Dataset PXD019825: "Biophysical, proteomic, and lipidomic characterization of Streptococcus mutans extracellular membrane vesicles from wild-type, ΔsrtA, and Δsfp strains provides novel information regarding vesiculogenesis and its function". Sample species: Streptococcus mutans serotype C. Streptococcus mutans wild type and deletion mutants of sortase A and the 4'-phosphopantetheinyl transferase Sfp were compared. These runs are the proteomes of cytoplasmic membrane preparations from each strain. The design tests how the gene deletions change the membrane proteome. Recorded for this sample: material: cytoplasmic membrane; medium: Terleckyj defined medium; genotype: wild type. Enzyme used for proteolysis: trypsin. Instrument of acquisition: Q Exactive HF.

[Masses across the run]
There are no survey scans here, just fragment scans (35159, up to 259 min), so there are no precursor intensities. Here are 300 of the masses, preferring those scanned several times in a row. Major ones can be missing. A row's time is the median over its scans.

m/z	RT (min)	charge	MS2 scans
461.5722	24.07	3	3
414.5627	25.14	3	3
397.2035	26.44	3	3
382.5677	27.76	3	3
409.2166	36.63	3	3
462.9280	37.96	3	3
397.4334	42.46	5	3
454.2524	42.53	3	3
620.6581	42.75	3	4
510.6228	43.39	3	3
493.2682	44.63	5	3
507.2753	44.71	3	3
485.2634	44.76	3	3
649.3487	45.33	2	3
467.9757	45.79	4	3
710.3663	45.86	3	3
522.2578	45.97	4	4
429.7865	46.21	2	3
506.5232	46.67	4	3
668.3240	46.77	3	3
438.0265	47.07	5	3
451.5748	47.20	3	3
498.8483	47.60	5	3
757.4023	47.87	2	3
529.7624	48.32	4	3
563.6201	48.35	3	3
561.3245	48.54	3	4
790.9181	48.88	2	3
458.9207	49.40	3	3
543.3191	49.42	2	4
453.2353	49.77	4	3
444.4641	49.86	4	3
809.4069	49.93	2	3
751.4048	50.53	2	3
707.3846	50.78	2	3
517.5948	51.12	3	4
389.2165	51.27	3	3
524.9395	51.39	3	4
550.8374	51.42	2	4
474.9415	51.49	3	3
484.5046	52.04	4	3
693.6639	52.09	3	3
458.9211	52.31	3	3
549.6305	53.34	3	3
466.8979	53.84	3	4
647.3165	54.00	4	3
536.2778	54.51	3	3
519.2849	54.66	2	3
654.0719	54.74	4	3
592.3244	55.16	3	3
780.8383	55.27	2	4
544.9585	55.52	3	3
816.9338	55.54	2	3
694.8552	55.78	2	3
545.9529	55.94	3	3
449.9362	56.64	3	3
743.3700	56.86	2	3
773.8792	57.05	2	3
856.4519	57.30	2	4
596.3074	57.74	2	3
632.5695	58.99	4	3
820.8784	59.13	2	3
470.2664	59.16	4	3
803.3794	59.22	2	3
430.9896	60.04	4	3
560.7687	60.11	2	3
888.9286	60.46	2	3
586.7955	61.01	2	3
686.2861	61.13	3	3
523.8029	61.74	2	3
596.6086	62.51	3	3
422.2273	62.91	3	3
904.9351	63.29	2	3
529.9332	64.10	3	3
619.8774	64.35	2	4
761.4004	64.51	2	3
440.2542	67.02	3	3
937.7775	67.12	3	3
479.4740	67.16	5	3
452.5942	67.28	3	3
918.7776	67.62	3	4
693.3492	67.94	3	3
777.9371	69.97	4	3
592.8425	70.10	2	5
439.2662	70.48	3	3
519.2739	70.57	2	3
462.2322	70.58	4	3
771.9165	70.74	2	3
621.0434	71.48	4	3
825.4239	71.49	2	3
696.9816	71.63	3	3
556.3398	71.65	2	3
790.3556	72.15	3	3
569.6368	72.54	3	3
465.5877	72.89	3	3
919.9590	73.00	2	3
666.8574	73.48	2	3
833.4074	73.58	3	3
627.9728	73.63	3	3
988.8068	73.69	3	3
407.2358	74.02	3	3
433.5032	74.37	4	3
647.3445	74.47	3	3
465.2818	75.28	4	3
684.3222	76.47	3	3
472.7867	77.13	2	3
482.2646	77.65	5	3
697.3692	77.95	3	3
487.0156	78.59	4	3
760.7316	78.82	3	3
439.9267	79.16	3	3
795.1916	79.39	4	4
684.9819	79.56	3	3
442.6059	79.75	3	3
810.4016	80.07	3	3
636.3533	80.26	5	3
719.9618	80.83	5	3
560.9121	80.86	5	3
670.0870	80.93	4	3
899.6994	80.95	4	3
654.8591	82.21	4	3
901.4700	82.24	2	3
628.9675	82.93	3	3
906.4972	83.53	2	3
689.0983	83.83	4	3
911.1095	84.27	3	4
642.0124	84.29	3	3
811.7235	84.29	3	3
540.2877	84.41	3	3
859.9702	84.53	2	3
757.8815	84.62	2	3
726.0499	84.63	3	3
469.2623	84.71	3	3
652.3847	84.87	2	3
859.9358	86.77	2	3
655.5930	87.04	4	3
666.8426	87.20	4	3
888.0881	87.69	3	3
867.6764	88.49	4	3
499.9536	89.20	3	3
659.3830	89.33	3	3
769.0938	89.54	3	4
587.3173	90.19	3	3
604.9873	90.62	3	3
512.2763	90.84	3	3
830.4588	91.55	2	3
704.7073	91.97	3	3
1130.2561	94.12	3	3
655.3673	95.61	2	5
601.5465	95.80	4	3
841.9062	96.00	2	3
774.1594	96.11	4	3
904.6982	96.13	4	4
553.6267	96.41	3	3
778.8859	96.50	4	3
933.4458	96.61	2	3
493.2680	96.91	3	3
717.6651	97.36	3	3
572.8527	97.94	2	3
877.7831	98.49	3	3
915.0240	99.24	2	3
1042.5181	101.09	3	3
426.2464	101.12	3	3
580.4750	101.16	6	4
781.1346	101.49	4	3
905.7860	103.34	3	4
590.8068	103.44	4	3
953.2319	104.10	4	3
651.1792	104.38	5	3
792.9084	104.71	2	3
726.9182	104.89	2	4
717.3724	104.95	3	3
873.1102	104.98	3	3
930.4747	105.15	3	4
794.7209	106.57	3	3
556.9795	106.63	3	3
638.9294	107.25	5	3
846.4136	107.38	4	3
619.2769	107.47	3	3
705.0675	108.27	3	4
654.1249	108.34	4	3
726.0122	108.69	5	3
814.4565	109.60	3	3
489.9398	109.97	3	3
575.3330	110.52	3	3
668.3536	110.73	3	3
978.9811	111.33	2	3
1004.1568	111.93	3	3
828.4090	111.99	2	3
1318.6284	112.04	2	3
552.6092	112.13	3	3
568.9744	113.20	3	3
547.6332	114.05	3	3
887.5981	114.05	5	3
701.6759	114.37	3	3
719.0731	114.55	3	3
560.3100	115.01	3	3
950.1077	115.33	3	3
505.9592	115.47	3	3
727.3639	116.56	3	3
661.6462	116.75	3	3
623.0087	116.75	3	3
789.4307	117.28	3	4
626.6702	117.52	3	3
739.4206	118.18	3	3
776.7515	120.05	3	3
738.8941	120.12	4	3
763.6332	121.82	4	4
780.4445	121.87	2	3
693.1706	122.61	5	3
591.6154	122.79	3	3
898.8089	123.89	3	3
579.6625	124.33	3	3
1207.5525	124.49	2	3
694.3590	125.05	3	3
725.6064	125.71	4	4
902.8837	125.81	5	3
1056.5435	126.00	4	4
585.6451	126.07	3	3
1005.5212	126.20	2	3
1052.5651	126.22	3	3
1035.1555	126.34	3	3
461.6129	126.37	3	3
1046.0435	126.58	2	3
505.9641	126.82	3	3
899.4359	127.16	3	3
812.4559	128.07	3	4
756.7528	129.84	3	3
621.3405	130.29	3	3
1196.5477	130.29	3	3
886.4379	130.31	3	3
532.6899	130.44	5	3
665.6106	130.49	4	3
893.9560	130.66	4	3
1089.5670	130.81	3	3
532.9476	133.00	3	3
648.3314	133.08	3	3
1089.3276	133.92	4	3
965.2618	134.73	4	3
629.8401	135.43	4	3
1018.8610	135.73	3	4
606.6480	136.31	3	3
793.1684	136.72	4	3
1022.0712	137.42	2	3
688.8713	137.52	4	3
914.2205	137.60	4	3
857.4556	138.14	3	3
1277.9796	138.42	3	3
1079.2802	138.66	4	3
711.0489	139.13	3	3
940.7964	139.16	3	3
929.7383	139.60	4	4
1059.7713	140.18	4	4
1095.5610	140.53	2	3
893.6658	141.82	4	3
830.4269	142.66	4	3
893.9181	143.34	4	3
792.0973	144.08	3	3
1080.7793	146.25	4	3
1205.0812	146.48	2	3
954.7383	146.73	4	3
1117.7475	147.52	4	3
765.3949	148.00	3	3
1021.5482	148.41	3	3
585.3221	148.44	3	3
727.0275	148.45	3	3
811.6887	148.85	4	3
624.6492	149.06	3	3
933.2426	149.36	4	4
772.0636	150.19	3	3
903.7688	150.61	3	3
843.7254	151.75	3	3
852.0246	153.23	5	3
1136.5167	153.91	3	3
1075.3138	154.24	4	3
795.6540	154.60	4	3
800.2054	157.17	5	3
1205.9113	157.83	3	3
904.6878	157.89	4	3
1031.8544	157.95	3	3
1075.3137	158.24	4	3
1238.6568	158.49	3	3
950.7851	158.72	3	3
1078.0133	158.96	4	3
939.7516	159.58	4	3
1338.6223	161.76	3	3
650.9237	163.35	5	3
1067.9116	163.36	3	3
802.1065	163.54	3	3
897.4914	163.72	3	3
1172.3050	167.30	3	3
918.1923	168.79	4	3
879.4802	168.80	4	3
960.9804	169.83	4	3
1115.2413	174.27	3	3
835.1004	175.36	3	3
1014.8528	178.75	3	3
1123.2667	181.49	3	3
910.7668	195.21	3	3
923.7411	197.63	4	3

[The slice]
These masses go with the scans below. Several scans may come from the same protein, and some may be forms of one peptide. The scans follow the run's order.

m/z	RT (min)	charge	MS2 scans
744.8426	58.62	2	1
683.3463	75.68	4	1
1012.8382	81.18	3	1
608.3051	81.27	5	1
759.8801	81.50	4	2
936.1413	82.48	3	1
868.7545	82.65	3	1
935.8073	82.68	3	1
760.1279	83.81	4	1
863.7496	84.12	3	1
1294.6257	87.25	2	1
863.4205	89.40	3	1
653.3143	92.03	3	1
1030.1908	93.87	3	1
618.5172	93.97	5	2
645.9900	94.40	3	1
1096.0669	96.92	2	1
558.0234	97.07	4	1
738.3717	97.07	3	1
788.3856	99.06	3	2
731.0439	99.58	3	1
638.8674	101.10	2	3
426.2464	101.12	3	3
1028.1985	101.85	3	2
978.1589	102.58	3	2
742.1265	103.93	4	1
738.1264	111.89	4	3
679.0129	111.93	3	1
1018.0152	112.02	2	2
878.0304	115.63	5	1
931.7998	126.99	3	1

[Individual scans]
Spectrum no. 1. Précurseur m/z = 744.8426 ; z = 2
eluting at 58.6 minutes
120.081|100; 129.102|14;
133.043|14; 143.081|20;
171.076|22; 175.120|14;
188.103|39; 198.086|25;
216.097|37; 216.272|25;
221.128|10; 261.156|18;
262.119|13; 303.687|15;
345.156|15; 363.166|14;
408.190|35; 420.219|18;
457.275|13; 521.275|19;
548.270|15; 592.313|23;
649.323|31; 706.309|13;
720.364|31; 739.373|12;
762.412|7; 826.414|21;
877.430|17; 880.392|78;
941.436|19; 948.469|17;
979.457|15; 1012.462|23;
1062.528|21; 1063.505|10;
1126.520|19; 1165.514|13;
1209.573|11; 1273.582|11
Candidate peptides:
1) NTFNADSFALM[Oxidation]NK [99%]
From: D-3-phosphoglycerate dehydrogenase (IGS65_000500, A0AAX1K2S6)
Fragment assignments:
| m/z | ion |
|---|---|
| 261.16 | y2 |
| 408.19 | y3 |
| 521.28 | y4 |
| 592.31 | y5 |
| 739.37 | y6 |
| 826.41 | y7 |
| 941.44 | y8 |
| 1012.46 | y9 |
| 1126.52 | y10 |
| 1273.58 | y11 |
| 216.10 | b2 |
| 363.17 | b3 |
| 129.10 | y1-18 |
| 457.28 | y4-64 |
| 762.41 | y7-64 |
| 198.09 | b2-18 |
| 345.16 | b3-18 |
| 188.10 | a2 |
| 262.12 | FN internal |
| 120.08 | imm F |

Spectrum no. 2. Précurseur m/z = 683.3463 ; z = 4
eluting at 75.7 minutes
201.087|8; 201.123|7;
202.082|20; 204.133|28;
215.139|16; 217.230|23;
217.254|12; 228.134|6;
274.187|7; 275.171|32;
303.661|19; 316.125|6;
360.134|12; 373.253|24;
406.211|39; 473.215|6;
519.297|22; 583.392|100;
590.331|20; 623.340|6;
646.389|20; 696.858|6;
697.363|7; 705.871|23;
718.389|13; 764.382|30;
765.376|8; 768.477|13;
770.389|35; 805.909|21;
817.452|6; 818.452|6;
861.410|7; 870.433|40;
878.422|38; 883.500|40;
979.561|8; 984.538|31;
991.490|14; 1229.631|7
Candidate peptides:
1) KGITVFPHVGGSTEEAELNC[Propionamide]AIMAGK [90%]
From: D-3-phosphoglycerate dehydrogenase (IGS65_000500, A0AAX1K2S6)
Fragment assignments:
| m/z | ion |
|---|---|
| 204.13 | y2 |
| 275.17 | y3 |
| 406.21 | y4 |
| 519.30 | y5 |
| 590.33 | y6 |
| 764.38 | y7 |
| 878.42 | y8 |
| 646.39 | b6 |
| 979.56 | b9 |
| 705.87 | b14^2 |
| 770.39 | b15^2 |
| 805.91 | b16^2 |
| 870.43 | b17^2 |
| 696.86 | b14-18^2 |
| 697.36 | b14-17^2 |
| 201.09 | EA internal |
| 201.12 | TV internal |
| 202.08 | GGS internal |
| 215.14 | IT internal |
| 228.13 | LN internal |
| 360.13 | NC[Propionamide]A internal |
| 473.22 | LNC[Propionamide]A internal |

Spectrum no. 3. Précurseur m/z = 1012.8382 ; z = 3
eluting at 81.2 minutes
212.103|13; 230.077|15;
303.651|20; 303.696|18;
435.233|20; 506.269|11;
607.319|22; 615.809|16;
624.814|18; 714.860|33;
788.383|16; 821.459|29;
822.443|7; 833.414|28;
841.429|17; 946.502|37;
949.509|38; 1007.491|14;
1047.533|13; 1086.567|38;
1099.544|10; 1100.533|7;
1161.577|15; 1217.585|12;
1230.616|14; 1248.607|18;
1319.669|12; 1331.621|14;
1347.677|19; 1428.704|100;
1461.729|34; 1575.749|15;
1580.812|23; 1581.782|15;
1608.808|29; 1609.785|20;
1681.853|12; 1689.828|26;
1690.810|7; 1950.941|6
Candidate peptides:
1) RFIETGEITNSVNFPNMHQTLTAPYR [99%]
From: D-3-phosphoglycerate dehydrogenase (IGS65_000500, A0AAX1K2S6)
Fragment assignments:
| m/z | ion |
|---|---|
| 435.23 | y3 |
| 506.27 | y4 |
| 607.32 | y5 |
| 821.46 | y7 |
| 949.51 | y8 |
| 1086.57 | y9 |
| 1217.59 | y10 |
| 1428.70 | y12 |
| 714.86 | y12^2 |
| 1575.75 | y13 |
| 788.38 | y13^2 |
| 1689.83 | y14 |
| 833.41 | b7 |
| 946.50 | b8 |
| 1047.53 | b9 |
| 1161.58 | b10 |
| 1248.61 | b11 |
| 624.81 | b11^2 |
| 1347.68 | b12 |
| 1461.73 | b13 |
| 1608.81 | b14 |
| 1950.94 | b17 |
| 1230.62 | b11-18 |
| 615.81 | b11-18^2 |
| 1099.54 | b19-18^2 |
| 1580.81 | a14 |
| 212.10 | PN internal |

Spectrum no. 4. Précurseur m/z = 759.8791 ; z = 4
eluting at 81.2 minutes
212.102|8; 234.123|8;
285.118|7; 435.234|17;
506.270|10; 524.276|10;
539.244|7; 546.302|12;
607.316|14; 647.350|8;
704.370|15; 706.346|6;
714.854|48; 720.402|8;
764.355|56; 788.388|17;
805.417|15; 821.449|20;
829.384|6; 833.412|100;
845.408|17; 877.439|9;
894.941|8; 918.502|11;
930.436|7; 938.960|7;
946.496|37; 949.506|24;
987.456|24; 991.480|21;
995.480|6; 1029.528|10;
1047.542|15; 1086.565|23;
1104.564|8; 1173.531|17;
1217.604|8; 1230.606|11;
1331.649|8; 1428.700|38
The same neutral mass as scan 3, at another charge and at about the same time. Recurring here: scan 3's y5, y7, y8, y9, y10, y12, y12^2 and y13^2.
Candidate peptides:
1) RFIETGEITNSVNFPNMHQTLTAPYR [99%]
From: D-3-phosphoglycerate dehydrogenase (IGS65_000500, A0AAX1K2S6)
Fragment assignments:
| m/z | ion |
|---|---|
| 435.23 | y3 |
| 506.27 | y4 |
| 607.32 | y5 |
| 720.40 | y6 |
| 821.45 | y7 |
| 949.51 | y8 |
| 1086.57 | y9 |
| 1217.60 | y10 |
| 1331.65 | y11 |
| 1428.70 | y12 |
| 714.85 | y12^2 |
| 788.39 | y13^2 |
| 845.41 | y14^2 |
| 894.94 | y15^2 |
| 995.48 | y17^2 |
| 546.30 | b4 |
| 647.35 | b5 |
| 704.37 | b6 |
| 833.41 | b7 |
| 946.50 | b8 |
| 1047.54 | b9 |
| 524.28 | b9^2 |
| 706.35 | y12-17^2 |
| 1029.53 | b9-18 |
| 1230.61 | b11-18 |
| 805.42 | a7 |
| 918.50 | a8 |
| 212.10 | PN internal |

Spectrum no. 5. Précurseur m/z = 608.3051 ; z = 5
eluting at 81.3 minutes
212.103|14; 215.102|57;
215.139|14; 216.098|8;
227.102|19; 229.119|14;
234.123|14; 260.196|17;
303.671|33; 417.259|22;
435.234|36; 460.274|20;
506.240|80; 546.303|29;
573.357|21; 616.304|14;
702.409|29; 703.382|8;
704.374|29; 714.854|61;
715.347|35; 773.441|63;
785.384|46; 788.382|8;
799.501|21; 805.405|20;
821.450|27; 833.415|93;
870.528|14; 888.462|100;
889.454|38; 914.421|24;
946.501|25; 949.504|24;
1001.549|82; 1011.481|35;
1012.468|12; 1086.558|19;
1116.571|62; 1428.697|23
Candidate peptides:
1) RFIETGEITNSVNFPNMHQTLTAPYR picked at isotope +1 [65%]
2) RFIETGEITN[Deamidated]SVNFPNMHQTLTAPYR [15%]
3) RFIETGEITNSVN[Deamidated]FPNMHQTLTAPYR [10%]
From: D-3-phosphoglycerate dehydrogenase (IGS65_000500, A0AAX1K2S6)
Fragment assignments under the best match:
| m/z | ion |
|---|---|
| 435.23 | y3 |
| 821.45 | y7 |
| 949.50 | y8 |
| 1086.56 | y9 |
| 1428.70 | y12 |
| 714.85 | y12^2 |
| 788.38 | y13^2 |
| 417.26 | b3 |
| 546.30 | b4 |
| 704.37 | b6 |
| 833.42 | b7 |
| 946.50 | b8 |
| 703.38 | y6-17 |
| 616.30 | b11-17^2 |

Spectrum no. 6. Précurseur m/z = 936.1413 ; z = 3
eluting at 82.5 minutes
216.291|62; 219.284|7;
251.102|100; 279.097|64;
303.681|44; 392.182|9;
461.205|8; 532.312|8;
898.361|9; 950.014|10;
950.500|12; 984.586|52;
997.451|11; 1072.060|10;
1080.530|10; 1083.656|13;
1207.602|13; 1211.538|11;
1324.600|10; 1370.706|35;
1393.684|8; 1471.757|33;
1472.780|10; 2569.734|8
Candidate peptides:
1) DYISANGWVNTLTGDDVPKQVEAGKK picked at isotope +1 [85%]
From: D-3-phosphoglycerate dehydrogenase (IGS65_000500, A0AAX1K2S6)
Fragment assignments:
| m/z | ion |
|---|---|
| 532.31 | y5 |
| 984.59 | y9 |
| 1083.66 | y10 |
| 1471.76 | y14 |
| 950.01 | y18^2 |
| 1207.60 | y23^2 |
| 279.10 | b2 |
| 392.18 | b3 |
| 461.21 | b4-18 |
| 251.10 | a2 |

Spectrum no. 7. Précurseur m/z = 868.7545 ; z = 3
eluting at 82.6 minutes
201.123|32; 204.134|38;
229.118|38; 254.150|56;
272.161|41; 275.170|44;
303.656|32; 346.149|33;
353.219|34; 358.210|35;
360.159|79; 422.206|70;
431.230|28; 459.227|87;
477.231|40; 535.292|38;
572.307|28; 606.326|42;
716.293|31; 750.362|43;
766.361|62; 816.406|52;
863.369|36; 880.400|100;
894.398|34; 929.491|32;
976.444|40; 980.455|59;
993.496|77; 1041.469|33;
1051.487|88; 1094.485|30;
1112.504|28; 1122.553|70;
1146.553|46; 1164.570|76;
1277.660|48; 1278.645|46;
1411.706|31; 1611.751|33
Candidate peptides:
1) GITVFPHVGGSTEEAELNC[Carbamidomethyl]AIM[Oxidation]AGK [90%]
From: D-3-phosphoglycerate dehydrogenase (IGS65_000500, A0AAX1K2S6)
Fragment assignments:
| m/z | ion |
|---|---|
| 204.13 | y2 |
| 275.17 | y3 |
| 422.21 | y4 |
| 535.29 | y5 |
| 606.33 | y6 |
| 766.36 | y7 |
| 880.40 | y8 |
| 993.50 | y9 |
| 272.16 | b3 |
| 1411.71 | b14 |
| 1611.75 | b16 |
| 358.21 | y4-64 |
| 816.41 | y8-64 |
| 863.37 | y8-17 |
| 929.49 | y9-64 |
| 976.44 | y9-17 |
| 254.15 | b3-18 |
| 353.22 | b4-18 |

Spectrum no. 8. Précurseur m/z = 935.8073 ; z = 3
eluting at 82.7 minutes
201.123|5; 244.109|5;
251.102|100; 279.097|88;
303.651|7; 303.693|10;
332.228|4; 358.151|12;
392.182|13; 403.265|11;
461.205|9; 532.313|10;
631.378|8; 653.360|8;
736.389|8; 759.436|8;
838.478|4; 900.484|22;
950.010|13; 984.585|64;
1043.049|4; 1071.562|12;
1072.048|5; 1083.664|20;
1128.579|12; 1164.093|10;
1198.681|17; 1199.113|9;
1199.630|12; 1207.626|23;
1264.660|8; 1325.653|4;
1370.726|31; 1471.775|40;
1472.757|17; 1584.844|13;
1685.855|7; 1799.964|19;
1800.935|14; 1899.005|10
Candidate peptides:
1) DYISANGWVNTLTGDDVPKQVEAGKK [99%]
From: D-3-phosphoglycerate dehydrogenase (IGS65_000500, A0AAX1K2S6)
Fragment assignments:
| m/z | ion |
|---|---|
| 332.23 | y3 |
| 403.27 | y4 |
| 532.31 | y5 |
| 631.38 | y6 |
| 759.44 | y7 |
| 984.59 | y9 |
| 1083.66 | y10 |
| 1198.68 | y11 |
| 1370.73 | y13 |
| 1471.78 | y14 |
| 736.39 | y14^2 |
| 1584.84 | y15 |
| 1799.96 | y17 |
| 900.48 | y17^2 |
| 1899.01 | y18 |
| 950.01 | y18^2 |
| 1043.05 | y19^2 |
| 1071.56 | y20^2 |
| 1128.58 | y21^2 |
| 1164.09 | y22^2 |
| 1207.63 | y23^2 |
| 279.10 | b2 |
| 392.18 | b3 |
| 1199.11 | y23-17^2 |
| 461.21 | b4-18 |
| 251.10 | a2 |
| 201.12 | IS internal |
| 244.11 | GW internal |
| 358.15 | NGW internal |
| 653.36 | PKQVEA internal |

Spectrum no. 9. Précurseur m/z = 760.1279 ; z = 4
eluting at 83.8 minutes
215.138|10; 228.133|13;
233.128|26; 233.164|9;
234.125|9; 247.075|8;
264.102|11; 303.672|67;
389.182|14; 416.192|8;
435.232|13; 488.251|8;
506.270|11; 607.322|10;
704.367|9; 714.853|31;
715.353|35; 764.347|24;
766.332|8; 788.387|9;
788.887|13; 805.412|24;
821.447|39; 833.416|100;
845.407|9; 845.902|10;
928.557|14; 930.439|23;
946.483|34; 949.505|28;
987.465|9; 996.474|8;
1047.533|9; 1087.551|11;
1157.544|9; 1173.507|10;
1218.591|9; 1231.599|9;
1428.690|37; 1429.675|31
Candidate peptides:
1) RFIETGEITNSVNFPNMHQTLTAPYR picked at isotope +1 [45%]
2) RFIETGEITN[Deamidated]SVNFPNMHQTLTAPYR [20%]
3) RFIETGEITNSVN[Deamidated]FPNMHQTLTAPYR [15%]
From: D-3-phosphoglycerate dehydrogenase (IGS65_000500, A0AAX1K2S6), if the peptide is right
Fragment assignments under the best match:
| m/z | ion |
|---|---|
| 435.23 | y3 |
| 506.27 | y4 |
| 607.32 | y5 |
| 821.45 | y7 |
| 949.51 | y8 |
| 1428.69 | y12 |
| 714.85 | y12^2 |
| 788.39 | y13^2 |
| 845.41 | y14^2 |
| 704.37 | b6 |
| 833.42 | b7 |
| 1047.53 | b9 |
| 1231.60 | b11-17 |
| 805.41 | a7 |
| 215.14 | IT internal |
| 715.35 | y12^2 M+1 |
| 788.89 | y13^2 M+1 |
| 845.90 | y14^2 M+1 |

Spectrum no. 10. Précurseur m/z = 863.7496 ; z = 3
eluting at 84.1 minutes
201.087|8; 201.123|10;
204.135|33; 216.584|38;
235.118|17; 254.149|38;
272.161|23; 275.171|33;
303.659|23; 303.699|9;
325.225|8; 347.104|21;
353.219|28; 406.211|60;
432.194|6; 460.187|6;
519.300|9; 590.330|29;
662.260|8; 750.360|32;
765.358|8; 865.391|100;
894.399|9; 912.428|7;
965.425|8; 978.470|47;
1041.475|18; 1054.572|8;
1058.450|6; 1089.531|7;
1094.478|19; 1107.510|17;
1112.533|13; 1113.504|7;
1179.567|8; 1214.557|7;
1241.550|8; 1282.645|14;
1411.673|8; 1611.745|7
Compared with scan 7, this peptide measures about 15.01 Da lighter. Recurring here: that scan's b3, b16, y2 and y3. Shifted by that mass: that scan's y8 to 865.39, y9 to 978.47.
Candidate peptides:
1) GITVFPHVGGSTEEAELN[Deamidated]C[Carbamidomethyl]AIMAGK [99%]
From: D-3-phosphoglycerate dehydrogenase (IGS65_000500, A0AAX1K2S6)
Fragment assignments:
| m/z | ion |
|---|---|
| 204.14 | y2 |
| 275.17 | y3 |
| 406.21 | y4 |
| 519.30 | y5 |
| 590.33 | y6 |
| 750.36 | y7 |
| 865.39 | y8 |
| 978.47 | y9 |
| 1107.51 | y10 |
| 272.16 | b3 |
| 1282.65 | b13 |
| 1411.67 | b14 |
| 1611.75 | b16 |
| 254.15 | b3-18 |
| 353.22 | b4-18 |
| 201.09 | EA internal |
| 201.12 | TV internal |
| 235.12 | PH internal |
| 347.10 | N[Deamidated]C[Carbamidomethyl]A internal |
| 460.19 | LN[Deamidated]C[Carbamidomethyl]A internal |

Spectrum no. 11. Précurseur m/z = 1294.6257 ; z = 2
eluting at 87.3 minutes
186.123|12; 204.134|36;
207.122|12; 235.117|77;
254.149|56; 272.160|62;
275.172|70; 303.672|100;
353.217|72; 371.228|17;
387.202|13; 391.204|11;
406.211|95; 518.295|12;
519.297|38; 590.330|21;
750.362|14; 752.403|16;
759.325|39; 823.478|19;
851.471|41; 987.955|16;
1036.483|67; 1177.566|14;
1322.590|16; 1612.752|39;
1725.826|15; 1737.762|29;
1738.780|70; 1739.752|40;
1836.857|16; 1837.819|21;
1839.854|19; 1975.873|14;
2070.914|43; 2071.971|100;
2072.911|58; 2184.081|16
Against scan 10, this peptide measures about 0.99 Da lighter. Recurring here: that scan's b3, y2, y3, y4, y5, y6 and y7.
Candidate peptides:
1) GITVFPHVGGSTEEAELNC[Carbamidomethyl]AIMAGK [99%]
From: D-3-phosphoglycerate dehydrogenase (IGS65_000500, A0AAX1K2S6)
Fragment assignments:
| m/z | ion |
|---|---|
| 204.13 | y2 |
| 275.17 | y3 |
| 406.21 | y4 |
| 519.30 | y5 |
| 590.33 | y6 |
| 750.36 | y7 |
| 1177.57 | y11 |
| 1737.76 | y17 |
| 1836.86 | y18 |
| 272.16 | b3 |
| 371.23 | b4 |
| 518.30 | b5 |
| 752.40 | b7 |
| 851.47 | b8 |
| 186.12 | y2-18 |
| 254.15 | b3-18 |
| 353.22 | b4-18 |
| 823.48 | a8 |
| 207.12 | PH-28 internal |
| 235.12 | PH internal |
| 387.20 | AIMA internal |

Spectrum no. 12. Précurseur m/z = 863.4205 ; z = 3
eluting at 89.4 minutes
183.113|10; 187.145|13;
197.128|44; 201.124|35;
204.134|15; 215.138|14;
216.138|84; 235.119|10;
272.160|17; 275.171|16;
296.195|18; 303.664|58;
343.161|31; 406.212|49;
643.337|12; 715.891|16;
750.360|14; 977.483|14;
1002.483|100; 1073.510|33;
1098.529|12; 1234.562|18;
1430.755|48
The same neutral mass as scan 11, in a different charge state, but 2 min later. Recurring here: scan 11's b3, y2, y3, y4 and y7.
Candidate peptides:
1) GITVFPHVGGSTEEAELNC[Carbamidomethyl]AIMAGK [90%]
From: D-3-phosphoglycerate dehydrogenase (IGS65_000500, A0AAX1K2S6)
Fragment assignments:
| m/z | ion |
|---|---|
| 204.13 | y2 |
| 275.17 | y3 |
| 406.21 | y4 |
| 750.36 | y7 |
| 977.48 | y9 |
| 272.16 | b3 |

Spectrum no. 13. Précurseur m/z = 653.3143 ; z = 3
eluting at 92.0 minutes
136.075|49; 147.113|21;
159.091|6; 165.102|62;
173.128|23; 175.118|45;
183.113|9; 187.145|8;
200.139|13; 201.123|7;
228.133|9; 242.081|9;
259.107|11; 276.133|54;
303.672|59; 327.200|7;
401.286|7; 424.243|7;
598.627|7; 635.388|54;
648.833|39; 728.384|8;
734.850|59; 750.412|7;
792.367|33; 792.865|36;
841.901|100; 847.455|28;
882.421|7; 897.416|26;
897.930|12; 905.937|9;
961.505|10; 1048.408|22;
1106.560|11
Candidate peptides:
1) FQVDGDLAENPDAYIIR with a sodium ion in place of a proton (+21.982 Da) (unlocalised) [90%]
From: D-3-phosphoglycerate dehydrogenase (IGS65_000500, A0AAX1K2S6)
Fragment assignments:
| m/z | ion |
|---|---|
| 175.12 | y1 |
| 401.29 | y3 |
| 635.39 | y5 |
| 750.41 | y6 |
| 847.46 | y7 |
| 424.24 | y7^2 |
| 961.51 | y8 |
| 648.83 | y11^2 |
| 734.85 | y13^2 |
| 792.37 | y14^2 |
| 841.90 | y15^2 |
| 905.94 | y16^2 |
| 276.13 | b2 |
| 897.42 | y16-17^2 |
| 259.11 | b2-17 |
| 200.14 | QV-28 internal |
| 228.13 | QV internal |
| 136.08 | imm Y |
| 792.87 | y14^2 M+1 |

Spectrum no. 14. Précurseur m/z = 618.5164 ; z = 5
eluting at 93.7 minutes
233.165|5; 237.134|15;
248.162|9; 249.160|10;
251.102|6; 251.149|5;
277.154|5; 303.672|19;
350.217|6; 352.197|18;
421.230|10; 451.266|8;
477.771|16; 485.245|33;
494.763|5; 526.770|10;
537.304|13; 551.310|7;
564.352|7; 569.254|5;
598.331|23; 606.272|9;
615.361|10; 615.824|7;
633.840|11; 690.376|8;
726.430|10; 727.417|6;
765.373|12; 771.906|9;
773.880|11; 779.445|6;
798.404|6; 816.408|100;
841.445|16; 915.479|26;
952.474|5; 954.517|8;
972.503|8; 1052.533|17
Candidate peptides:
1) RVNDLKDIFENSDYITIHVPLNDETK [99%]
From: D-3-phosphoglycerate dehydrogenase (IGS65_000500, A0AAX1K2S6)
Fragment assignments:
| m/z | ion |
|---|---|
| 248.16 | y2 |
| 606.27 | y5 |
| 816.41 | y7 |
| 915.48 | y8 |
| 1052.53 | y9 |
| 526.77 | y9^2 |
| 633.84 | y11^2 |
| 690.38 | y12^2 |
| 771.91 | y13^2 |
| 485.25 | b4 |
| 598.33 | b5 |
| 726.43 | b6 |
| 841.45 | b7 |
| 421.23 | b7^2 |
| 477.77 | b8^2 |
| 551.31 | b9^2 |
| 615.82 | b10^2 |
| 773.88 | b13^2 |
| 798.40 | y7-18 |
| 765.37 | b13-17^2 |
| 237.13 | HV internal |
| 249.16 | YI-28 internal |
| 251.15 | IH internal |
| 277.15 | YI internal |
| 350.22 | IHV internal |
| 352.20 | TIH internal |
| 451.27 | TIHV internal |
| 569.25 | PLNDE internal |

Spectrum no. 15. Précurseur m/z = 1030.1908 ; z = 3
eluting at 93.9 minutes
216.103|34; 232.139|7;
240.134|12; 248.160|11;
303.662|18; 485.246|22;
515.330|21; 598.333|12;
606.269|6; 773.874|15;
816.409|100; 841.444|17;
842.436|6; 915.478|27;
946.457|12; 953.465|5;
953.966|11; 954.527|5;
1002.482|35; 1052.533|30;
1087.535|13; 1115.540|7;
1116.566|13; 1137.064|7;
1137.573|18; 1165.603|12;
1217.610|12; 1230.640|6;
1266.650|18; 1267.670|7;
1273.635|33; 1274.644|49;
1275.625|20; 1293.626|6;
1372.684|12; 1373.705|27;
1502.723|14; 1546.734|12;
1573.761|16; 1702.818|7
Same neutral mass as scan 14, in a different charge state and at about the same time. Recurring here: scan 14's b5, b7, b13^2, y2, y5, y7, y8 and y9.
Candidate peptides:
1) RVNDLKDIFENSDYITIHVPLNDETK [99%]
From: D-3-phosphoglycerate dehydrogenase (IGS65_000500, A0AAX1K2S6)
Fragment assignments:
| m/z | ion |
|---|---|
| 248.16 | y2 |
| 606.27 | y5 |
| 816.41 | y7 |
| 915.48 | y8 |
| 1052.53 | y9 |
| 1165.60 | y10 |
| 1266.65 | y11 |
| 485.25 | b4 |
| 598.33 | b5 |
| 841.44 | b7 |
| 954.53 | b8 |
| 1230.64 | b10 |
| 1546.73 | b13 |
| 773.87 | b13^2 |
| 1087.54 | b18^2 |
| 1137.06 | b19^2 |
| 1115.54 | y19-18^2 |
| 1293.63 | y22-18^2 |
| 953.47 | b16-18^2 |
| 953.97 | b16-17^2 |

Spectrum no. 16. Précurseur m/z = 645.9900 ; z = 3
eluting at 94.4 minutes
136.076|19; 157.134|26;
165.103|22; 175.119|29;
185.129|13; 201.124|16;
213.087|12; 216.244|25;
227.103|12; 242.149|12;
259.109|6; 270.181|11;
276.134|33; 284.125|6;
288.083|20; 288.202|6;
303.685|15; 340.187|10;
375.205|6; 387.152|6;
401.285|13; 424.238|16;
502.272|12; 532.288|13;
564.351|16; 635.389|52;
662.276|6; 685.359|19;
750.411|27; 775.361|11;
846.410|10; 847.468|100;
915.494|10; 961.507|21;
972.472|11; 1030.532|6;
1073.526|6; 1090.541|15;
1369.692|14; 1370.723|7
Against scan 13, this peptide measures about 21.97 Da lighter. Shared peaks include that scan's b2, y1, y3, y5, y6, y7, y7^2 and y8.
Candidate peptides:
1) FQVDGDLAENPDAYIIR [90%]
From: D-3-phosphoglycerate dehydrogenase (IGS65_000500, A0AAX1K2S6)
Fragment assignments:
| m/z | ion |
|---|---|
| 175.12 | y1 |
| 288.20 | y2 |
| 401.29 | y3 |
| 564.35 | y4 |
| 635.39 | y5 |
| 750.41 | y6 |
| 847.47 | y7 |
| 424.24 | y7^2 |
| 961.51 | y8 |
| 1090.54 | y9 |
| 276.13 | b2 |
| 375.21 | b3 |
| 662.28 | b6 |
| 775.36 | b7 |
| 846.41 | b8 |
| 1073.53 | y9-17 |
| 259.11 | b2-17 |
| 157.13 | LA-28 internal |
| 185.13 | LA internal |
| 213.09 | PD internal |
| 284.13 | PDA internal |
| 288.08 | DGD internal |
| 387.15 | VDGD internal |
| 136.08 | imm Y |

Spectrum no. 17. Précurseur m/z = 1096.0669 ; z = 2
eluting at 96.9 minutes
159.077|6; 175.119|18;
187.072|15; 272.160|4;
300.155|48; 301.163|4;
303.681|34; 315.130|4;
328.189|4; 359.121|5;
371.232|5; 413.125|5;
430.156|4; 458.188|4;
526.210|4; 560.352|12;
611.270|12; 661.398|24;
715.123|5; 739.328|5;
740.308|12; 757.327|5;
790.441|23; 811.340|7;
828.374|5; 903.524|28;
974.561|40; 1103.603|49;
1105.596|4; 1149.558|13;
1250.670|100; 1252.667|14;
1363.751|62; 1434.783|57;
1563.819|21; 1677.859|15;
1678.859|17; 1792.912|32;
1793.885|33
Candidate peptides:
1) GELVDNEALFEALETGTVKR [99%]
From: D-3-phosphoglycerate dehydrogenase (IGS65_000500, A0AAX1K2S6)
Fragment assignments:
| m/z | ion |
|---|---|
| 175.12 | y1 |
| 560.35 | y5 |
| 661.40 | y6 |
| 790.44 | y7 |
| 903.52 | y8 |
| 974.56 | y9 |
| 1103.60 | y10 |
| 1250.67 | y11 |
| 1363.75 | y12 |
| 1434.78 | y13 |
| 1563.82 | y14 |
| 1677.86 | y15 |
| 1792.91 | y16 |
| 187.07 | b2 |
| 300.16 | b3 |
| 757.33 | b7 |
| 828.37 | b8 |
| 611.27 | b6-17 |
| 739.33 | b7-18 |
| 740.31 | b7-17 |
| 811.34 | b8-17 |
| 159.08 | a2 |
| 272.16 | a3 |
| 315.13 | NEA internal |
| 359.12 | DNE internal |
| 430.16 | DNEA internal |
| 458.19 | VDNE internal |
| 1678.86 | y15 M+1 |

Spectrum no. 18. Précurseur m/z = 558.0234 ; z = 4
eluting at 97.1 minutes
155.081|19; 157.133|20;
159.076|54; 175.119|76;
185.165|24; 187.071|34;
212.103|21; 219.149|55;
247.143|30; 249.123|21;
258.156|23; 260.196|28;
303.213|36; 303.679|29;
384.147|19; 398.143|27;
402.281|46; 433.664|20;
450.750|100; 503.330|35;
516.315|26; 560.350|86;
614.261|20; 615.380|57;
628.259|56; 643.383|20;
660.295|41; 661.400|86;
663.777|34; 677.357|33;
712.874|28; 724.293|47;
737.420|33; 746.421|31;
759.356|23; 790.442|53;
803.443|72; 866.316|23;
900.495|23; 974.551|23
Compared with scan 17, this peptide measures about 37.95 Da heavier. The peaks in common include that scan's b2, y1, y5, y6, y7 and y9. Shifted by that mass: scan 17's b8 to 866.32.
Candidate peptides:
1) GELVDNEALFEALETGTVKR with a calcium ion in place of two protons (+37.947 Da) (unlocalised) [90%]
From: D-3-phosphoglycerate dehydrogenase (IGS65_000500, A0AAX1K2S6)
Fragment assignments:
| m/z | ion |
|---|---|
| 175.12 | y1 |
| 303.21 | y2 |
| 402.28 | y3 |
| 503.33 | y4 |
| 560.35 | y5 |
| 661.40 | y6 |
| 790.44 | y7 |
| 974.55 | y9 |
| 187.07 | b2 |
| 866.32 | b8 |
| 643.38 | y6-18 |
| 159.08 | a2 |

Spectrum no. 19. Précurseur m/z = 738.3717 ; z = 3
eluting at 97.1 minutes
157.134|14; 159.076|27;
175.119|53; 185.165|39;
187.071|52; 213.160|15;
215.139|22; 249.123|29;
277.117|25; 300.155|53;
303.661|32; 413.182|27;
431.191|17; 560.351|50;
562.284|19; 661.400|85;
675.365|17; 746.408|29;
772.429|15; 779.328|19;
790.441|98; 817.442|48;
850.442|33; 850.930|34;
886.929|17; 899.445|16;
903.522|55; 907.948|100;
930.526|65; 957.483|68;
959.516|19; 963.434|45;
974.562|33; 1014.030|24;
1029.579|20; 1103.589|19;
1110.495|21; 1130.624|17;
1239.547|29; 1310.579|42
Against scan 17, this peptide measures about 21.97 Da heavier. Recurring here: that scan's b3, y1, y5, y6, y7, y8, y9 and y10.
Candidate peptides:
1) GELVDNEALFEALETGTVKR + a sodium ion in place of a proton (+21.982 Da) (site open) [90%]
From: D-3-phosphoglycerate dehydrogenase (IGS65_000500, A0AAX1K2S6)
Fragment assignments:
| m/z | ion |
|---|---|
| 175.12 | y1 |
| 560.35 | y5 |
| 661.40 | y6 |
| 790.44 | y7 |
| 903.52 | y8 |
| 974.56 | y9 |
| 1103.59 | y10 |
| 850.44 | y15^2 |
| 907.95 | y16^2 |
| 957.48 | y17^2 |
| 1014.03 | y18^2 |
| 187.07 | b2 |
| 300.16 | b3 |
| 779.33 | b7 |
| 963.43 | b9 |
| 1110.50 | b10 |
| 1239.55 | b11 |
| 1310.58 | b12 |
| 772.43 | y7-18 |
| 899.45 | y16-17^2 |
| 159.08 | a2 |
| 185.17 | LV-28 internal |
| 213.16 | LV internal |
| 249.12 | FE-28 internal |
| 277.12 | FE internal |

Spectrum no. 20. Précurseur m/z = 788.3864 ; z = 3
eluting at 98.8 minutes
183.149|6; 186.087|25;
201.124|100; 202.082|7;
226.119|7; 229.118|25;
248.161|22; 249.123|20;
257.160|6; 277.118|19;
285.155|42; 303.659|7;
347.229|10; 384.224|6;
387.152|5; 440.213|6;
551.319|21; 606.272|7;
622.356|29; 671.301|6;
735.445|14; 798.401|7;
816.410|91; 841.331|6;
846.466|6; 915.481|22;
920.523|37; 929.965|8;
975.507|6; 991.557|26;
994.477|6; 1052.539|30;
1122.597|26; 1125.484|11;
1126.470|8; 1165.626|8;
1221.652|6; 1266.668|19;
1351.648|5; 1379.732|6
Relative to scan 14, this peptide measures about 725.41 Da lighter. Recurring here: scan 14's y2, y5, y7, y8 and y9.
Candidate peptides:
1) DIFENSDYITIHVPLNDETK [99%]
From: D-3-phosphoglycerate dehydrogenase (IGS65_000500, A0AAX1K2S6)
Fragment assignments:
| m/z | ion |
|---|---|
| 248.16 | y2 |
| 606.27 | y5 |
| 816.41 | y7 |
| 915.48 | y8 |
| 1052.54 | y9 |
| 1165.63 | y10 |
| 1266.67 | y11 |
| 929.97 | y16^2 |
| 994.48 | y17^2 |
| 229.12 | b2 |
| 798.40 | y7-18 |
| 201.12 | a2 |
| 202.08 | NS internal |
| 249.12 | FE-28 internal |
| 277.12 | FE internal |
| 440.21 | PLND internal |

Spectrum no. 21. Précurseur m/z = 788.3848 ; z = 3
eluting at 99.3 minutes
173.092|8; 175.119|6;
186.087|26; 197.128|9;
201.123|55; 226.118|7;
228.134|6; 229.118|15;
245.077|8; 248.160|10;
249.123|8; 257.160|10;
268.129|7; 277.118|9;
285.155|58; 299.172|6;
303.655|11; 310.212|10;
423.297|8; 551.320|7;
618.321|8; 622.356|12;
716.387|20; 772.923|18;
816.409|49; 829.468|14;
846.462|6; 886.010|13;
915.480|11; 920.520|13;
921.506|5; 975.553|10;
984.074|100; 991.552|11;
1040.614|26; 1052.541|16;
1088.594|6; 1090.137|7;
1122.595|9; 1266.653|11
Same precursor as scan 20. The peaks in common include scan 20's b2, y2, y7, y8, y9 and y11.
Candidate peptides:
1) DIFENSDYITIHVPLNDETK [90%]
From: D-3-phosphoglycerate dehydrogenase (IGS65_000500, A0AAX1K2S6)
Fragment assignments:
| m/z | ion |
|---|---|
| 248.16 | y2 |
| 816.41 | y7 |
| 915.48 | y8 |
| 1052.54 | y9 |
| 1266.65 | y11 |
| 229.12 | b2 |
| 201.12 | a2 |
| 310.21 | VPL internal |

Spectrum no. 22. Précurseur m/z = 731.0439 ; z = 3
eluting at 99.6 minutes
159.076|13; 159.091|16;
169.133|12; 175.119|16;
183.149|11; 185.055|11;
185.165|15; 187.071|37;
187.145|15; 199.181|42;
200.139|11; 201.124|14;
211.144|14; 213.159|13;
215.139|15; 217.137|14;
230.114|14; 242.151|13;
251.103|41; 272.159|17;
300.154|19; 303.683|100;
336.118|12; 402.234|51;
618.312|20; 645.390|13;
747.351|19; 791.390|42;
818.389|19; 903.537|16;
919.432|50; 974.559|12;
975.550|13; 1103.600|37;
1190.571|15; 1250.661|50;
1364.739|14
Same neutral mass as scan 17, in a different charge state, but 3 min later. Shared peaks include that scan's b2, b3, y1, y9, y10 and y11.
Candidate peptides:
1) GELVDNEALFEALETGTVKR [90%]
From: D-3-phosphoglycerate dehydrogenase (IGS65_000500, A0AAX1K2S6)
Fragment assignments:
| m/z | ion |
|---|---|
| 175.12 | y1 |
| 974.56 | y9 |
| 1103.60 | y10 |
| 1250.66 | y11 |
| 187.07 | b2 |
| 300.15 | b3 |
| 159.08 | a2 |
| 272.16 | a3 |

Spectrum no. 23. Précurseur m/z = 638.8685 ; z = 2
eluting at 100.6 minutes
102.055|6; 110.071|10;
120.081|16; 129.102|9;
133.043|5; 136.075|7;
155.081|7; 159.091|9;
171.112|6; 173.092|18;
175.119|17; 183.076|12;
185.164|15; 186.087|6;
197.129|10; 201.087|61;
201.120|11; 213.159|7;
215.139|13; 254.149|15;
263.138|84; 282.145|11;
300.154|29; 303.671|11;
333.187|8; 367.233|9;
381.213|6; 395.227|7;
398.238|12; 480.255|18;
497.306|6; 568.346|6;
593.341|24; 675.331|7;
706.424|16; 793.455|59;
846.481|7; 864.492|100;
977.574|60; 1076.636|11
Candidate peptides:
1) EAVIASLLFSAR [99%]
From: D-3-phosphoglycerate dehydrogenase (IGS65_000500, A0AAX1K2S6)
Fragment assignments:
| m/z | ion |
|---|---|
| 175.12 | y1 |
| 333.19 | y3 |
| 480.26 | y4 |
| 593.34 | y5 |
| 706.42 | y6 |
| 793.46 | y7 |
| 864.49 | y8 |
| 977.57 | y9 |
| 1076.64 | y10 |
| 201.09 | b2 |
| 300.15 | b3 |
| 846.48 | y8-18 |
| 183.08 | b2-18 |
| 282.15 | b3-18 |
| 395.23 | b4-18 |
| 102.06 | a1 |
| 173.09 | a2 |
| 171.11 | AV internal |
| 185.16 | VI-28 internal |
| 213.16 | VI internal |
| 120.08 | imm F |

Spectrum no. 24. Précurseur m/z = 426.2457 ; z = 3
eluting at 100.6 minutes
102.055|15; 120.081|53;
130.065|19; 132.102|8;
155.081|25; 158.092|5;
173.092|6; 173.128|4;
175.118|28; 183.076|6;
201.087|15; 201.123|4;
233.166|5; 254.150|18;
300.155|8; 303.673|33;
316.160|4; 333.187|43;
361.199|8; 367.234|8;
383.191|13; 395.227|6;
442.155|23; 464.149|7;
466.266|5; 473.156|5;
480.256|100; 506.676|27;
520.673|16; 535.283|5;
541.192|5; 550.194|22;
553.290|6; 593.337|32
Same neutral mass as scan 23, at another charge and at about the same time. Recurring here: that scan's b2, b3, y1, y3, y4 and y5.
Candidate peptides:
1) EAVIASLLFSAR [99%]
From: D-3-phosphoglycerate dehydrogenase (IGS65_000500, A0AAX1K2S6)
Fragment assignments:
| m/z | ion |
|---|---|
| 175.12 | y1 |
| 333.19 | y3 |
| 480.26 | y4 |
| 593.34 | y5 |
| 201.09 | b2 |
| 300.16 | b3 |
| 158.09 | y1-17 |
| 316.16 | y3-17 |
| 183.08 | b2-18 |
| 395.23 | b4-18 |
| 466.27 | b5-18 |
| 553.29 | b6-18 |
| 102.06 | a1 |
| 173.09 | a2 |
| 173.13 | SL-28 internal |
| 201.12 | SL internal |
| 120.08 | imm F |

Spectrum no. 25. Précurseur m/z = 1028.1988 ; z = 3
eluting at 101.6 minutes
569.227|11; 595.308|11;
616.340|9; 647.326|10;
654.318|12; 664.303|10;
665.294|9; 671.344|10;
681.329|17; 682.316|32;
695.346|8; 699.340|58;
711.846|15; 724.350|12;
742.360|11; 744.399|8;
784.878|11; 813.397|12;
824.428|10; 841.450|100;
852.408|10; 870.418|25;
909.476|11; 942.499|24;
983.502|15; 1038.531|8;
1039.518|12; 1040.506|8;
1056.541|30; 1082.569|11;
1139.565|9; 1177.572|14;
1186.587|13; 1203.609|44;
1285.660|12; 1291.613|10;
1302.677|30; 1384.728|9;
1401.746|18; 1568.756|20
Candidate peptides:
1) AGAGTNNIPITEATEAGIVVFNTPGANANAVK [90%]
From: D-3-phosphoglycerate dehydrogenase (IGS65_000500, A0AAX1K2S6)
Fragment assignments:
| m/z | ion |
|---|---|
| 616.34 | y6 |
| 744.40 | y8 |
| 841.45 | y9 |
| 942.50 | y10 |
| 1056.54 | y11 |
| 1203.61 | y12 |
| 1302.68 | y13 |
| 1401.75 | y14 |
| 699.34 | b8 |
| 909.48 | b10 |
| 1139.57 | b12 |
| 1568.76 | b17 |
| 824.43 | y9-17 |
| 1038.53 | y11-18 |
| 1039.52 | y11-17 |
| 1186.59 | y12-17 |
| 1285.66 | y13-17 |
| 1384.73 | y14-17 |
| 569.23 | b7-17 |
| 681.33 | b8-18 |
| 682.32 | b8-17 |
| 671.34 | a8 |

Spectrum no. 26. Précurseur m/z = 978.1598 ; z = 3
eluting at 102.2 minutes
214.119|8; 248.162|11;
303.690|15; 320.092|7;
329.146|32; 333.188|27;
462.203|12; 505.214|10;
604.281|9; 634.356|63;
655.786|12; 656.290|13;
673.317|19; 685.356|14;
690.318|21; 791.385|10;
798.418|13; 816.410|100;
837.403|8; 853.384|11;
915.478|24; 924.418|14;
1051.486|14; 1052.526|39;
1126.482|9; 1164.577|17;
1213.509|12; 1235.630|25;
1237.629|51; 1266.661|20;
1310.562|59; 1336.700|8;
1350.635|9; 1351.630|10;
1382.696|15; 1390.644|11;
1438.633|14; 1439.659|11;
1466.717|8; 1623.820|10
Compared with scan 14, this peptide measures about 156.09 Da lighter. Shared peaks include scan 14's y2, y7, y8 and y9. Shifted by that mass: that scan's b7 to 685.36 (b6 here).
Candidate peptides:
1) VNDLKDIFENSDYITIHVPLNDETK [90%]
From: D-3-phosphoglycerate dehydrogenase (IGS65_000500, A0AAX1K2S6)
Fragment assignments:
| m/z | ion |
|---|---|
| 248.16 | y2 |
| 816.41 | y7 |
| 915.48 | y8 |
| 1052.53 | y9 |
| 1266.66 | y11 |
| 214.12 | b2 |
| 329.15 | b3 |
| 685.36 | b6 |
| 1390.64 | b12 |
| 1237.63 | y21-17^2 |

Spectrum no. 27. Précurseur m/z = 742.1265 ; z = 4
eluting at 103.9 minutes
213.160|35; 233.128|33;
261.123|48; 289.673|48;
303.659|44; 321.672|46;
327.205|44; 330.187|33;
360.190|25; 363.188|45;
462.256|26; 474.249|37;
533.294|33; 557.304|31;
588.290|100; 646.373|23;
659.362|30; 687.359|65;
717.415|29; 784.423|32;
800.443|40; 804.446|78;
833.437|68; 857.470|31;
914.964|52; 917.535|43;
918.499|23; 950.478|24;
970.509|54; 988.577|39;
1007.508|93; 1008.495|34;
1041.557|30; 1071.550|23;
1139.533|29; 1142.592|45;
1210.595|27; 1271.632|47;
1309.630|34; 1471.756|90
Candidate peptides:
1) RLGM[Oxidation]NVLGYDPYVSIETAWNISSHVK [90%]
From: D-3-phosphoglycerate dehydrogenase (IGS65_000500, A0AAX1K2S6)
Fragment assignments:
| m/z | ion |
|---|---|
| 557.30 | y5 |
| 784.42 | y7 |
| 970.51 | y8 |
| 1142.59 | y10 |
| 1271.63 | y11 |
| 1471.76 | y13 |
| 474.25 | b4 |
| 588.29 | b5 |
| 687.36 | b6 |
| 800.44 | b7 |
| 857.47 | b8 |
| 1071.55 | b10-64 |
| 659.36 | a6 |
| 327.21 | NVL internal |
| 360.19 | PYV internal |

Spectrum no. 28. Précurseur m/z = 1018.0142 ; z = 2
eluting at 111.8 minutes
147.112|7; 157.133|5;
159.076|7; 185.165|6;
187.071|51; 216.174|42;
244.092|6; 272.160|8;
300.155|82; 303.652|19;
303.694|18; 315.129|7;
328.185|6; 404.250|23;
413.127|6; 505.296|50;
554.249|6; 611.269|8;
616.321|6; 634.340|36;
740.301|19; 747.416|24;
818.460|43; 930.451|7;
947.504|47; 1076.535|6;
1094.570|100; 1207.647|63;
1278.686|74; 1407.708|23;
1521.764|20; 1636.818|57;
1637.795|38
Against scan 22, this peptide measures about 156.10 Da lighter. Recurring here: scan 22's b2 and b3. Moved by the same mass: scan 22's y9 to 818.46 (y8 here), y10 to 947.50 (y9 here), y11 to 1094.57 (y10 here).
Candidate peptides:
1) GELVDNEALFEALETGTVK [99%]
From: D-3-phosphoglycerate dehydrogenase (IGS65_000500, A0AAX1K2S6)
Fragment assignments:
| m/z | ion |
|---|---|
| 147.11 | y1 |
| 404.25 | y4 |
| 505.30 | y5 |
| 634.34 | y6 |
| 747.42 | y7 |
| 818.46 | y8 |
| 947.50 | y9 |
| 1094.57 | y10 |
| 1207.65 | y11 |
| 1278.69 | y12 |
| 1521.76 | y14 |
| 1636.82 | y15 |
| 187.07 | b2 |
| 300.16 | b3 |
| 616.32 | y6-18 |
| 611.27 | b6-17 |
| 740.30 | b7-17 |
| 159.08 | a2 |
| 272.16 | a3 |
| 244.09 | NE internal |
| 315.13 | NEA internal |
| 328.19 | LVD internal |

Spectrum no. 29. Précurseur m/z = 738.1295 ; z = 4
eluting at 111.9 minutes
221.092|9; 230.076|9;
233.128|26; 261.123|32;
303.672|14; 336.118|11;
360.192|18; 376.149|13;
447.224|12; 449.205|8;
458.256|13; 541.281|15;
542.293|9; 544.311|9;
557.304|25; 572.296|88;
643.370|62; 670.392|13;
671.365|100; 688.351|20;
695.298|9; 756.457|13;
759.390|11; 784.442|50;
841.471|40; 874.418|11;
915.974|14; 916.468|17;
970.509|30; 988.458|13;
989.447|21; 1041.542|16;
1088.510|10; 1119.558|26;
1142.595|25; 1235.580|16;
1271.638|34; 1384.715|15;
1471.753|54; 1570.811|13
Relative to scan 27, the neutral mass is about 15.99 Da lighter. Shared peaks include scan 27's y5, y8, y10, y11 and y13. Shifted by that mass: scan 27's b4 to 458.26, b5 to 572.30, b6 to 671.37, b7 to 784.44, b8 to 841.47.
Candidate peptides:
1) RLGMNVLGYDPYVSIETAWNISSHVK [99%]
From: D-3-phosphoglycerate dehydrogenase (IGS65_000500, A0AAX1K2S6)
Fragment assignments:
| m/z | ion |
|---|---|
| 557.30 | y5 |
| 670.39 | y6 |
| 970.51 | y8 |
| 1041.54 | y9 |
| 1142.60 | y10 |
| 1271.64 | y11 |
| 1384.72 | y12 |
| 1471.75 | y13 |
| 1570.81 | y14 |
| 915.97 | y16^2 |
| 458.26 | b4 |
| 572.30 | b5 |
| 671.37 | b6 |
| 784.44 | b7 |
| 841.47 | b8 |
| 1119.56 | b10 |
| 643.37 | a6 |
| 756.46 | a7 |
| 221.09 | GY internal |
| 233.13 | PY-28 internal |
| 261.12 | PY internal |
| 336.12 | GYD internal |
| 360.19 | PYV internal |
| 376.15 | YDP internal |
| 447.22 | PYVS internal |
| 449.21 | LGYD internal |
| 916.47 | y16^2 M+1 |

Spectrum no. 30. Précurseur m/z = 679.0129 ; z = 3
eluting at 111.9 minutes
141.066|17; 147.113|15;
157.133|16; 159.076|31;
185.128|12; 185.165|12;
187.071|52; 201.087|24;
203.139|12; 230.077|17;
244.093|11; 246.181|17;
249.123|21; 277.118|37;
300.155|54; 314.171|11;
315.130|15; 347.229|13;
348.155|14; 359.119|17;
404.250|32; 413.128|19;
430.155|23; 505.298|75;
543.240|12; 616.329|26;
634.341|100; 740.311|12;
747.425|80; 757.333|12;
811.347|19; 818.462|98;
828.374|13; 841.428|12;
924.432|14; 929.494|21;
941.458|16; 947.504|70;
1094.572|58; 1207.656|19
Same neutral mass as scan 28, in a different charge state and at about the same time. Shared peaks include that scan's y4, y5, y6, y7, y8, y9, y10 and y11.
Candidate peptides:
1) GELVDNEALFEALETGTVK [99%]
From: D-3-phosphoglycerate dehydrogenase (IGS65_000500, A0AAX1K2S6)
Fragment assignments:
| m/z | ion |
|---|---|
| 147.11 | y1 |
| 246.18 | y2 |
| 347.23 | y3 |
| 404.25 | y4 |
| 505.30 | y5 |
| 634.34 | y6 |
| 747.43 | y7 |
| 818.46 | y8 |
| 947.50 | y9 |
| 1094.57 | y10 |
| 1207.66 | y11 |
| 187.07 | b2 |
| 300.16 | b3 |
| 757.33 | b7 |
| 828.37 | b8 |
| 941.46 | b9 |
| 616.33 | y6-18 |
| 929.49 | y9-18 |
| 740.31 | b7-17 |
| 811.35 | b8-17 |
| 924.43 | b9-17 |
| 159.08 | a2 |
| 157.13 | AL-28 internal |
| 185.13 | AL internal |
| 201.09 | EA internal |
| 230.08 | DN internal |
| 244.09 | NE internal |
| 249.12 | FE-28 internal |
| 277.12 | FE internal |
| 314.17 | EAL internal |
| 315.13 | NEA internal |
| 348.16 | FEA internal |
| 359.12 | DNE internal |
| 430.16 | DNEA internal |

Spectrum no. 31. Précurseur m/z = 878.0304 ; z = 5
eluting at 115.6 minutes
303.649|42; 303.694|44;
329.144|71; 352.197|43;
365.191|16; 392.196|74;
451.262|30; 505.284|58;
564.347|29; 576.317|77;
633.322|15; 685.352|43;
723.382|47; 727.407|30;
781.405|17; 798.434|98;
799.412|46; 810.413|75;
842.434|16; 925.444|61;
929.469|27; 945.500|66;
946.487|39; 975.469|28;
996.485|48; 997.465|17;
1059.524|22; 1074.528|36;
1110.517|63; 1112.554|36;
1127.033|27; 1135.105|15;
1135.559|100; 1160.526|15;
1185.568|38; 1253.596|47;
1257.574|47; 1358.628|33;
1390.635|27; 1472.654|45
Against scan 26, this peptide measures about 1453.66 Da heavier. Shared peaks include scan 26's b3, b6 and b12.
Candidate peptides:
1) VNDLKDIFENSDYITIHVPLNDETKNTFNADSFALMNK [99%]
From: D-3-phosphoglycerate dehydrogenase (IGS65_000500, A0AAX1K2S6)
Fragment assignments:
| m/z | ion |
|---|---|
| 392.20 | y3 |
| 505.28 | y4 |
| 576.32 | y5 |
| 723.38 | y6 |
| 810.41 | y7 |
| 925.44 | y8 |
| 996.49 | y9 |
| 1110.52 | y10 |
| 1257.57 | y11 |
| 1358.63 | y12 |
| 1135.56 | y20^2 |
| 1253.60 | y22^2 |
| 329.14 | b3 |
| 685.35 | b6 |
| 798.43 | b7 |
| 945.50 | b8 |
| 1074.53 | b9 |
| 1390.64 | b12 |
| 929.47 | b24^3 |
| 1127.03 | y20-17^2 |
| 781.41 | b7-17 |
| 352.20 | TIH internal |
| 451.26 | TIHV internal |

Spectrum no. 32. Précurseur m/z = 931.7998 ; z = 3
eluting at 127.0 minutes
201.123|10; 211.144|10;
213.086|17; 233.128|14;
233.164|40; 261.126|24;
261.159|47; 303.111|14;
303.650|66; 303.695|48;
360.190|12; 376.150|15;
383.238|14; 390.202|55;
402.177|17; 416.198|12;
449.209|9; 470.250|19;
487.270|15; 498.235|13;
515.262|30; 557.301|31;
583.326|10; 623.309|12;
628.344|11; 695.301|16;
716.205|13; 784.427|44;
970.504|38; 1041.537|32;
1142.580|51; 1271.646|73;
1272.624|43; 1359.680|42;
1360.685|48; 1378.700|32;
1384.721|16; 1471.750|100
Compared with scan 29, the neutral mass is about 156.11 Da lighter. Recurring here: that scan's y5, y8, y9, y10, y11, y12 and y13. Moved by the same mass: scan 29's b6 to 515.26 (b5 here), b7 to 628.34 (b6 here).
Candidate peptides:
1) LGMNVLGYDPYVSIETAWNISSHVK [99%]
From: D-3-phosphoglycerate dehydrogenase (IGS65_000500, A0AAX1K2S6)
Fragment assignments:
| m/z | ion |
|---|---|
| 383.24 | y3 |
| 557.30 | y5 |
| 784.43 | y7 |
| 970.50 | y8 |
| 1041.54 | y9 |
| 1142.58 | y10 |
| 1271.65 | y11 |
| 1384.72 | y12 |
| 1471.75 | y13 |
| 416.20 | b4 |
| 515.26 | b5 |
| 628.34 | b6 |
| 498.24 | b5-17 |
| 487.27 | a5 |
| 201.12 | SI internal |
| 213.09 | DP internal |
| 303.11 | GMN internal |
| 360.19 | PYV internal |
| 376.15 | YDP internal |
| 402.18 | GMNV internal |

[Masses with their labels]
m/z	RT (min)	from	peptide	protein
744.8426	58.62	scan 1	NTFNADSFALM[Oxidation]NK	D-3-phosphoglycerate dehydrogenase (A0AAX1K2S6)
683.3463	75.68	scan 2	KGITVFPHVGGSTEEAELNC[Propionamide]AIMAGK	D-3-phosphoglycerate dehydrogenase (A0AAX1K2S6)
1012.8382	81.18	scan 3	RFIETGEITNSVNFPNMHQTLTAPYR	D-3-phosphoglycerate dehydrogenase (A0AAX1K2S6)
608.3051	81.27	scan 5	RFIETGEITNSVNFPNMHQTLTAPYR picked at isotope +1 (uncertain)	D-3-phosphoglycerate dehydrogenase (A0AAX1K2S6)
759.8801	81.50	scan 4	RFIETGEITNSVNFPNMHQTLTAPYR	D-3-phosphoglycerate dehydrogenase (A0AAX1K2S6)
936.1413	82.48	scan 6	DYISANGWVNTLTGDDVPKQVEAGKK picked at isotope +1	D-3-phosphoglycerate dehydrogenase (A0AAX1K2S6)
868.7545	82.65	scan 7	GITVFPHVGGSTEEAELNC[Carbamidomethyl]AIM[Oxidation]AGK	D-3-phosphoglycerate dehydrogenase (A0AAX1K2S6)
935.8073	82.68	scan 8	DYISANGWVNTLTGDDVPKQVEAGKK	D-3-phosphoglycerate dehydrogenase (A0AAX1K2S6)
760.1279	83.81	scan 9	RFIETGEITNSVNFPNMHQTLTAPYR picked at isotope +1 (only a guess)	D-3-phosphoglycerate dehydrogenase (A0AAX1K2S6), if the peptide is right
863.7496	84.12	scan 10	GITVFPHVGGSTEEAELN[Deamidated]C[Carbamidomethyl]AIMAGK	D-3-phosphoglycerate dehydrogenase (A0AAX1K2S6)
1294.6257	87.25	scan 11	GITVFPHVGGSTEEAELNC[Carbamidomethyl]AIMAGK	D-3-phosphoglycerate dehydrogenase (A0AAX1K2S6)
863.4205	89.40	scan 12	GITVFPHVGGSTEEAELNC[Carbamidomethyl]AIMAGK	D-3-phosphoglycerate dehydrogenase (A0AAX1K2S6)
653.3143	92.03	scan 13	FQVDGDLAENPDAYIIR with a sodium ion in place of a proton (+21.982 Da); the site is not settled	D-3-phosphoglycerate dehydrogenase (A0AAX1K2S6)
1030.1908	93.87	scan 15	RVNDLKDIFENSDYITIHVPLNDETK	D-3-phosphoglycerate dehydrogenase (A0AAX1K2S6)
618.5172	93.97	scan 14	RVNDLKDIFENSDYITIHVPLNDETK	D-3-phosphoglycerate dehydrogenase (A0AAX1K2S6)
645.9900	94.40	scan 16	FQVDGDLAENPDAYIIR	D-3-phosphoglycerate dehydrogenase (A0AAX1K2S6)
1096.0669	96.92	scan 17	GELVDNEALFEALETGTVKR	D-3-phosphoglycerate dehydrogenase (A0AAX1K2S6)
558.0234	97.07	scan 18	GELVDNEALFEALETGTVKR + a calcium ion in place of two protons (+37.947 Da) (site open)	D-3-phosphoglycerate dehydrogenase (A0AAX1K2S6)
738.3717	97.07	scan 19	GELVDNEALFEALETGTVKR with a sodium ion in place of a proton (+21.982 Da) (unlocalised)	D-3-phosphoglycerate dehydrogenase (A0AAX1K2S6)
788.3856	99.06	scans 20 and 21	DIFENSDYITIHVPLNDETK	D-3-phosphoglycerate dehydrogenase (A0AAX1K2S6)
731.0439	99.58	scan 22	GELVDNEALFEALETGTVKR	D-3-phosphoglycerate dehydrogenase (A0AAX1K2S6)
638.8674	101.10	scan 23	EAVIASLLFSAR	D-3-phosphoglycerate dehydrogenase (A0AAX1K2S6)
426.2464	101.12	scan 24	EAVIASLLFSAR	D-3-phosphoglycerate dehydrogenase (A0AAX1K2S6)
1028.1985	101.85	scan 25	AGAGTNNIPITEATEAGIVVFNTPGANANAVK	D-3-phosphoglycerate dehydrogenase (A0AAX1K2S6)
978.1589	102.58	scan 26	VNDLKDIFENSDYITIHVPLNDETK	D-3-phosphoglycerate dehydrogenase (A0AAX1K2S6)
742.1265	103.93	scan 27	RLGM[Oxidation]NVLGYDPYVSIETAWNISSHVK	D-3-phosphoglycerate dehydrogenase (A0AAX1K2S6)
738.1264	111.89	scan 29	RLGMNVLGYDPYVSIETAWNISSHVK	D-3-phosphoglycerate dehydrogenase (A0AAX1K2S6)
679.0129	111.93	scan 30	GELVDNEALFEALETGTVK	D-3-phosphoglycerate dehydrogenase (A0AAX1K2S6)
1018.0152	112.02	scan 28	GELVDNEALFEALETGTVK	D-3-phosphoglycerate dehydrogenase (A0AAX1K2S6)
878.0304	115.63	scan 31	VNDLKDIFENSDYITIHVPLNDETKNTFNADSFALMNK	D-3-phosphoglycerate dehydrogenase (A0AAX1K2S6)
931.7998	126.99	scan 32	LGMNVLGYDPYVSIETAWNISSHVK	D-3-phosphoglycerate dehydrogenase (A0AAX1K2S6)

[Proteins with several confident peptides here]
- Scans 1, 2, 3, 4, 5, 6, 7, 8, 10, 11, 12, 13, 14, 15, 16, 17, 18, 19, 20, 21, 22, 23, 24, 25, 26, 27, 28, 29, 30, 31 and 32: 16 peptides of D-3-phosphoglycerate dehydrogenase (IGS65_000500, A0AAX1K2S6). These scans cover residues 23-39, 58-127, 157-221, 231-250, 264-289 and 293-318 of its 393 residues. Scan 9 may belong here too.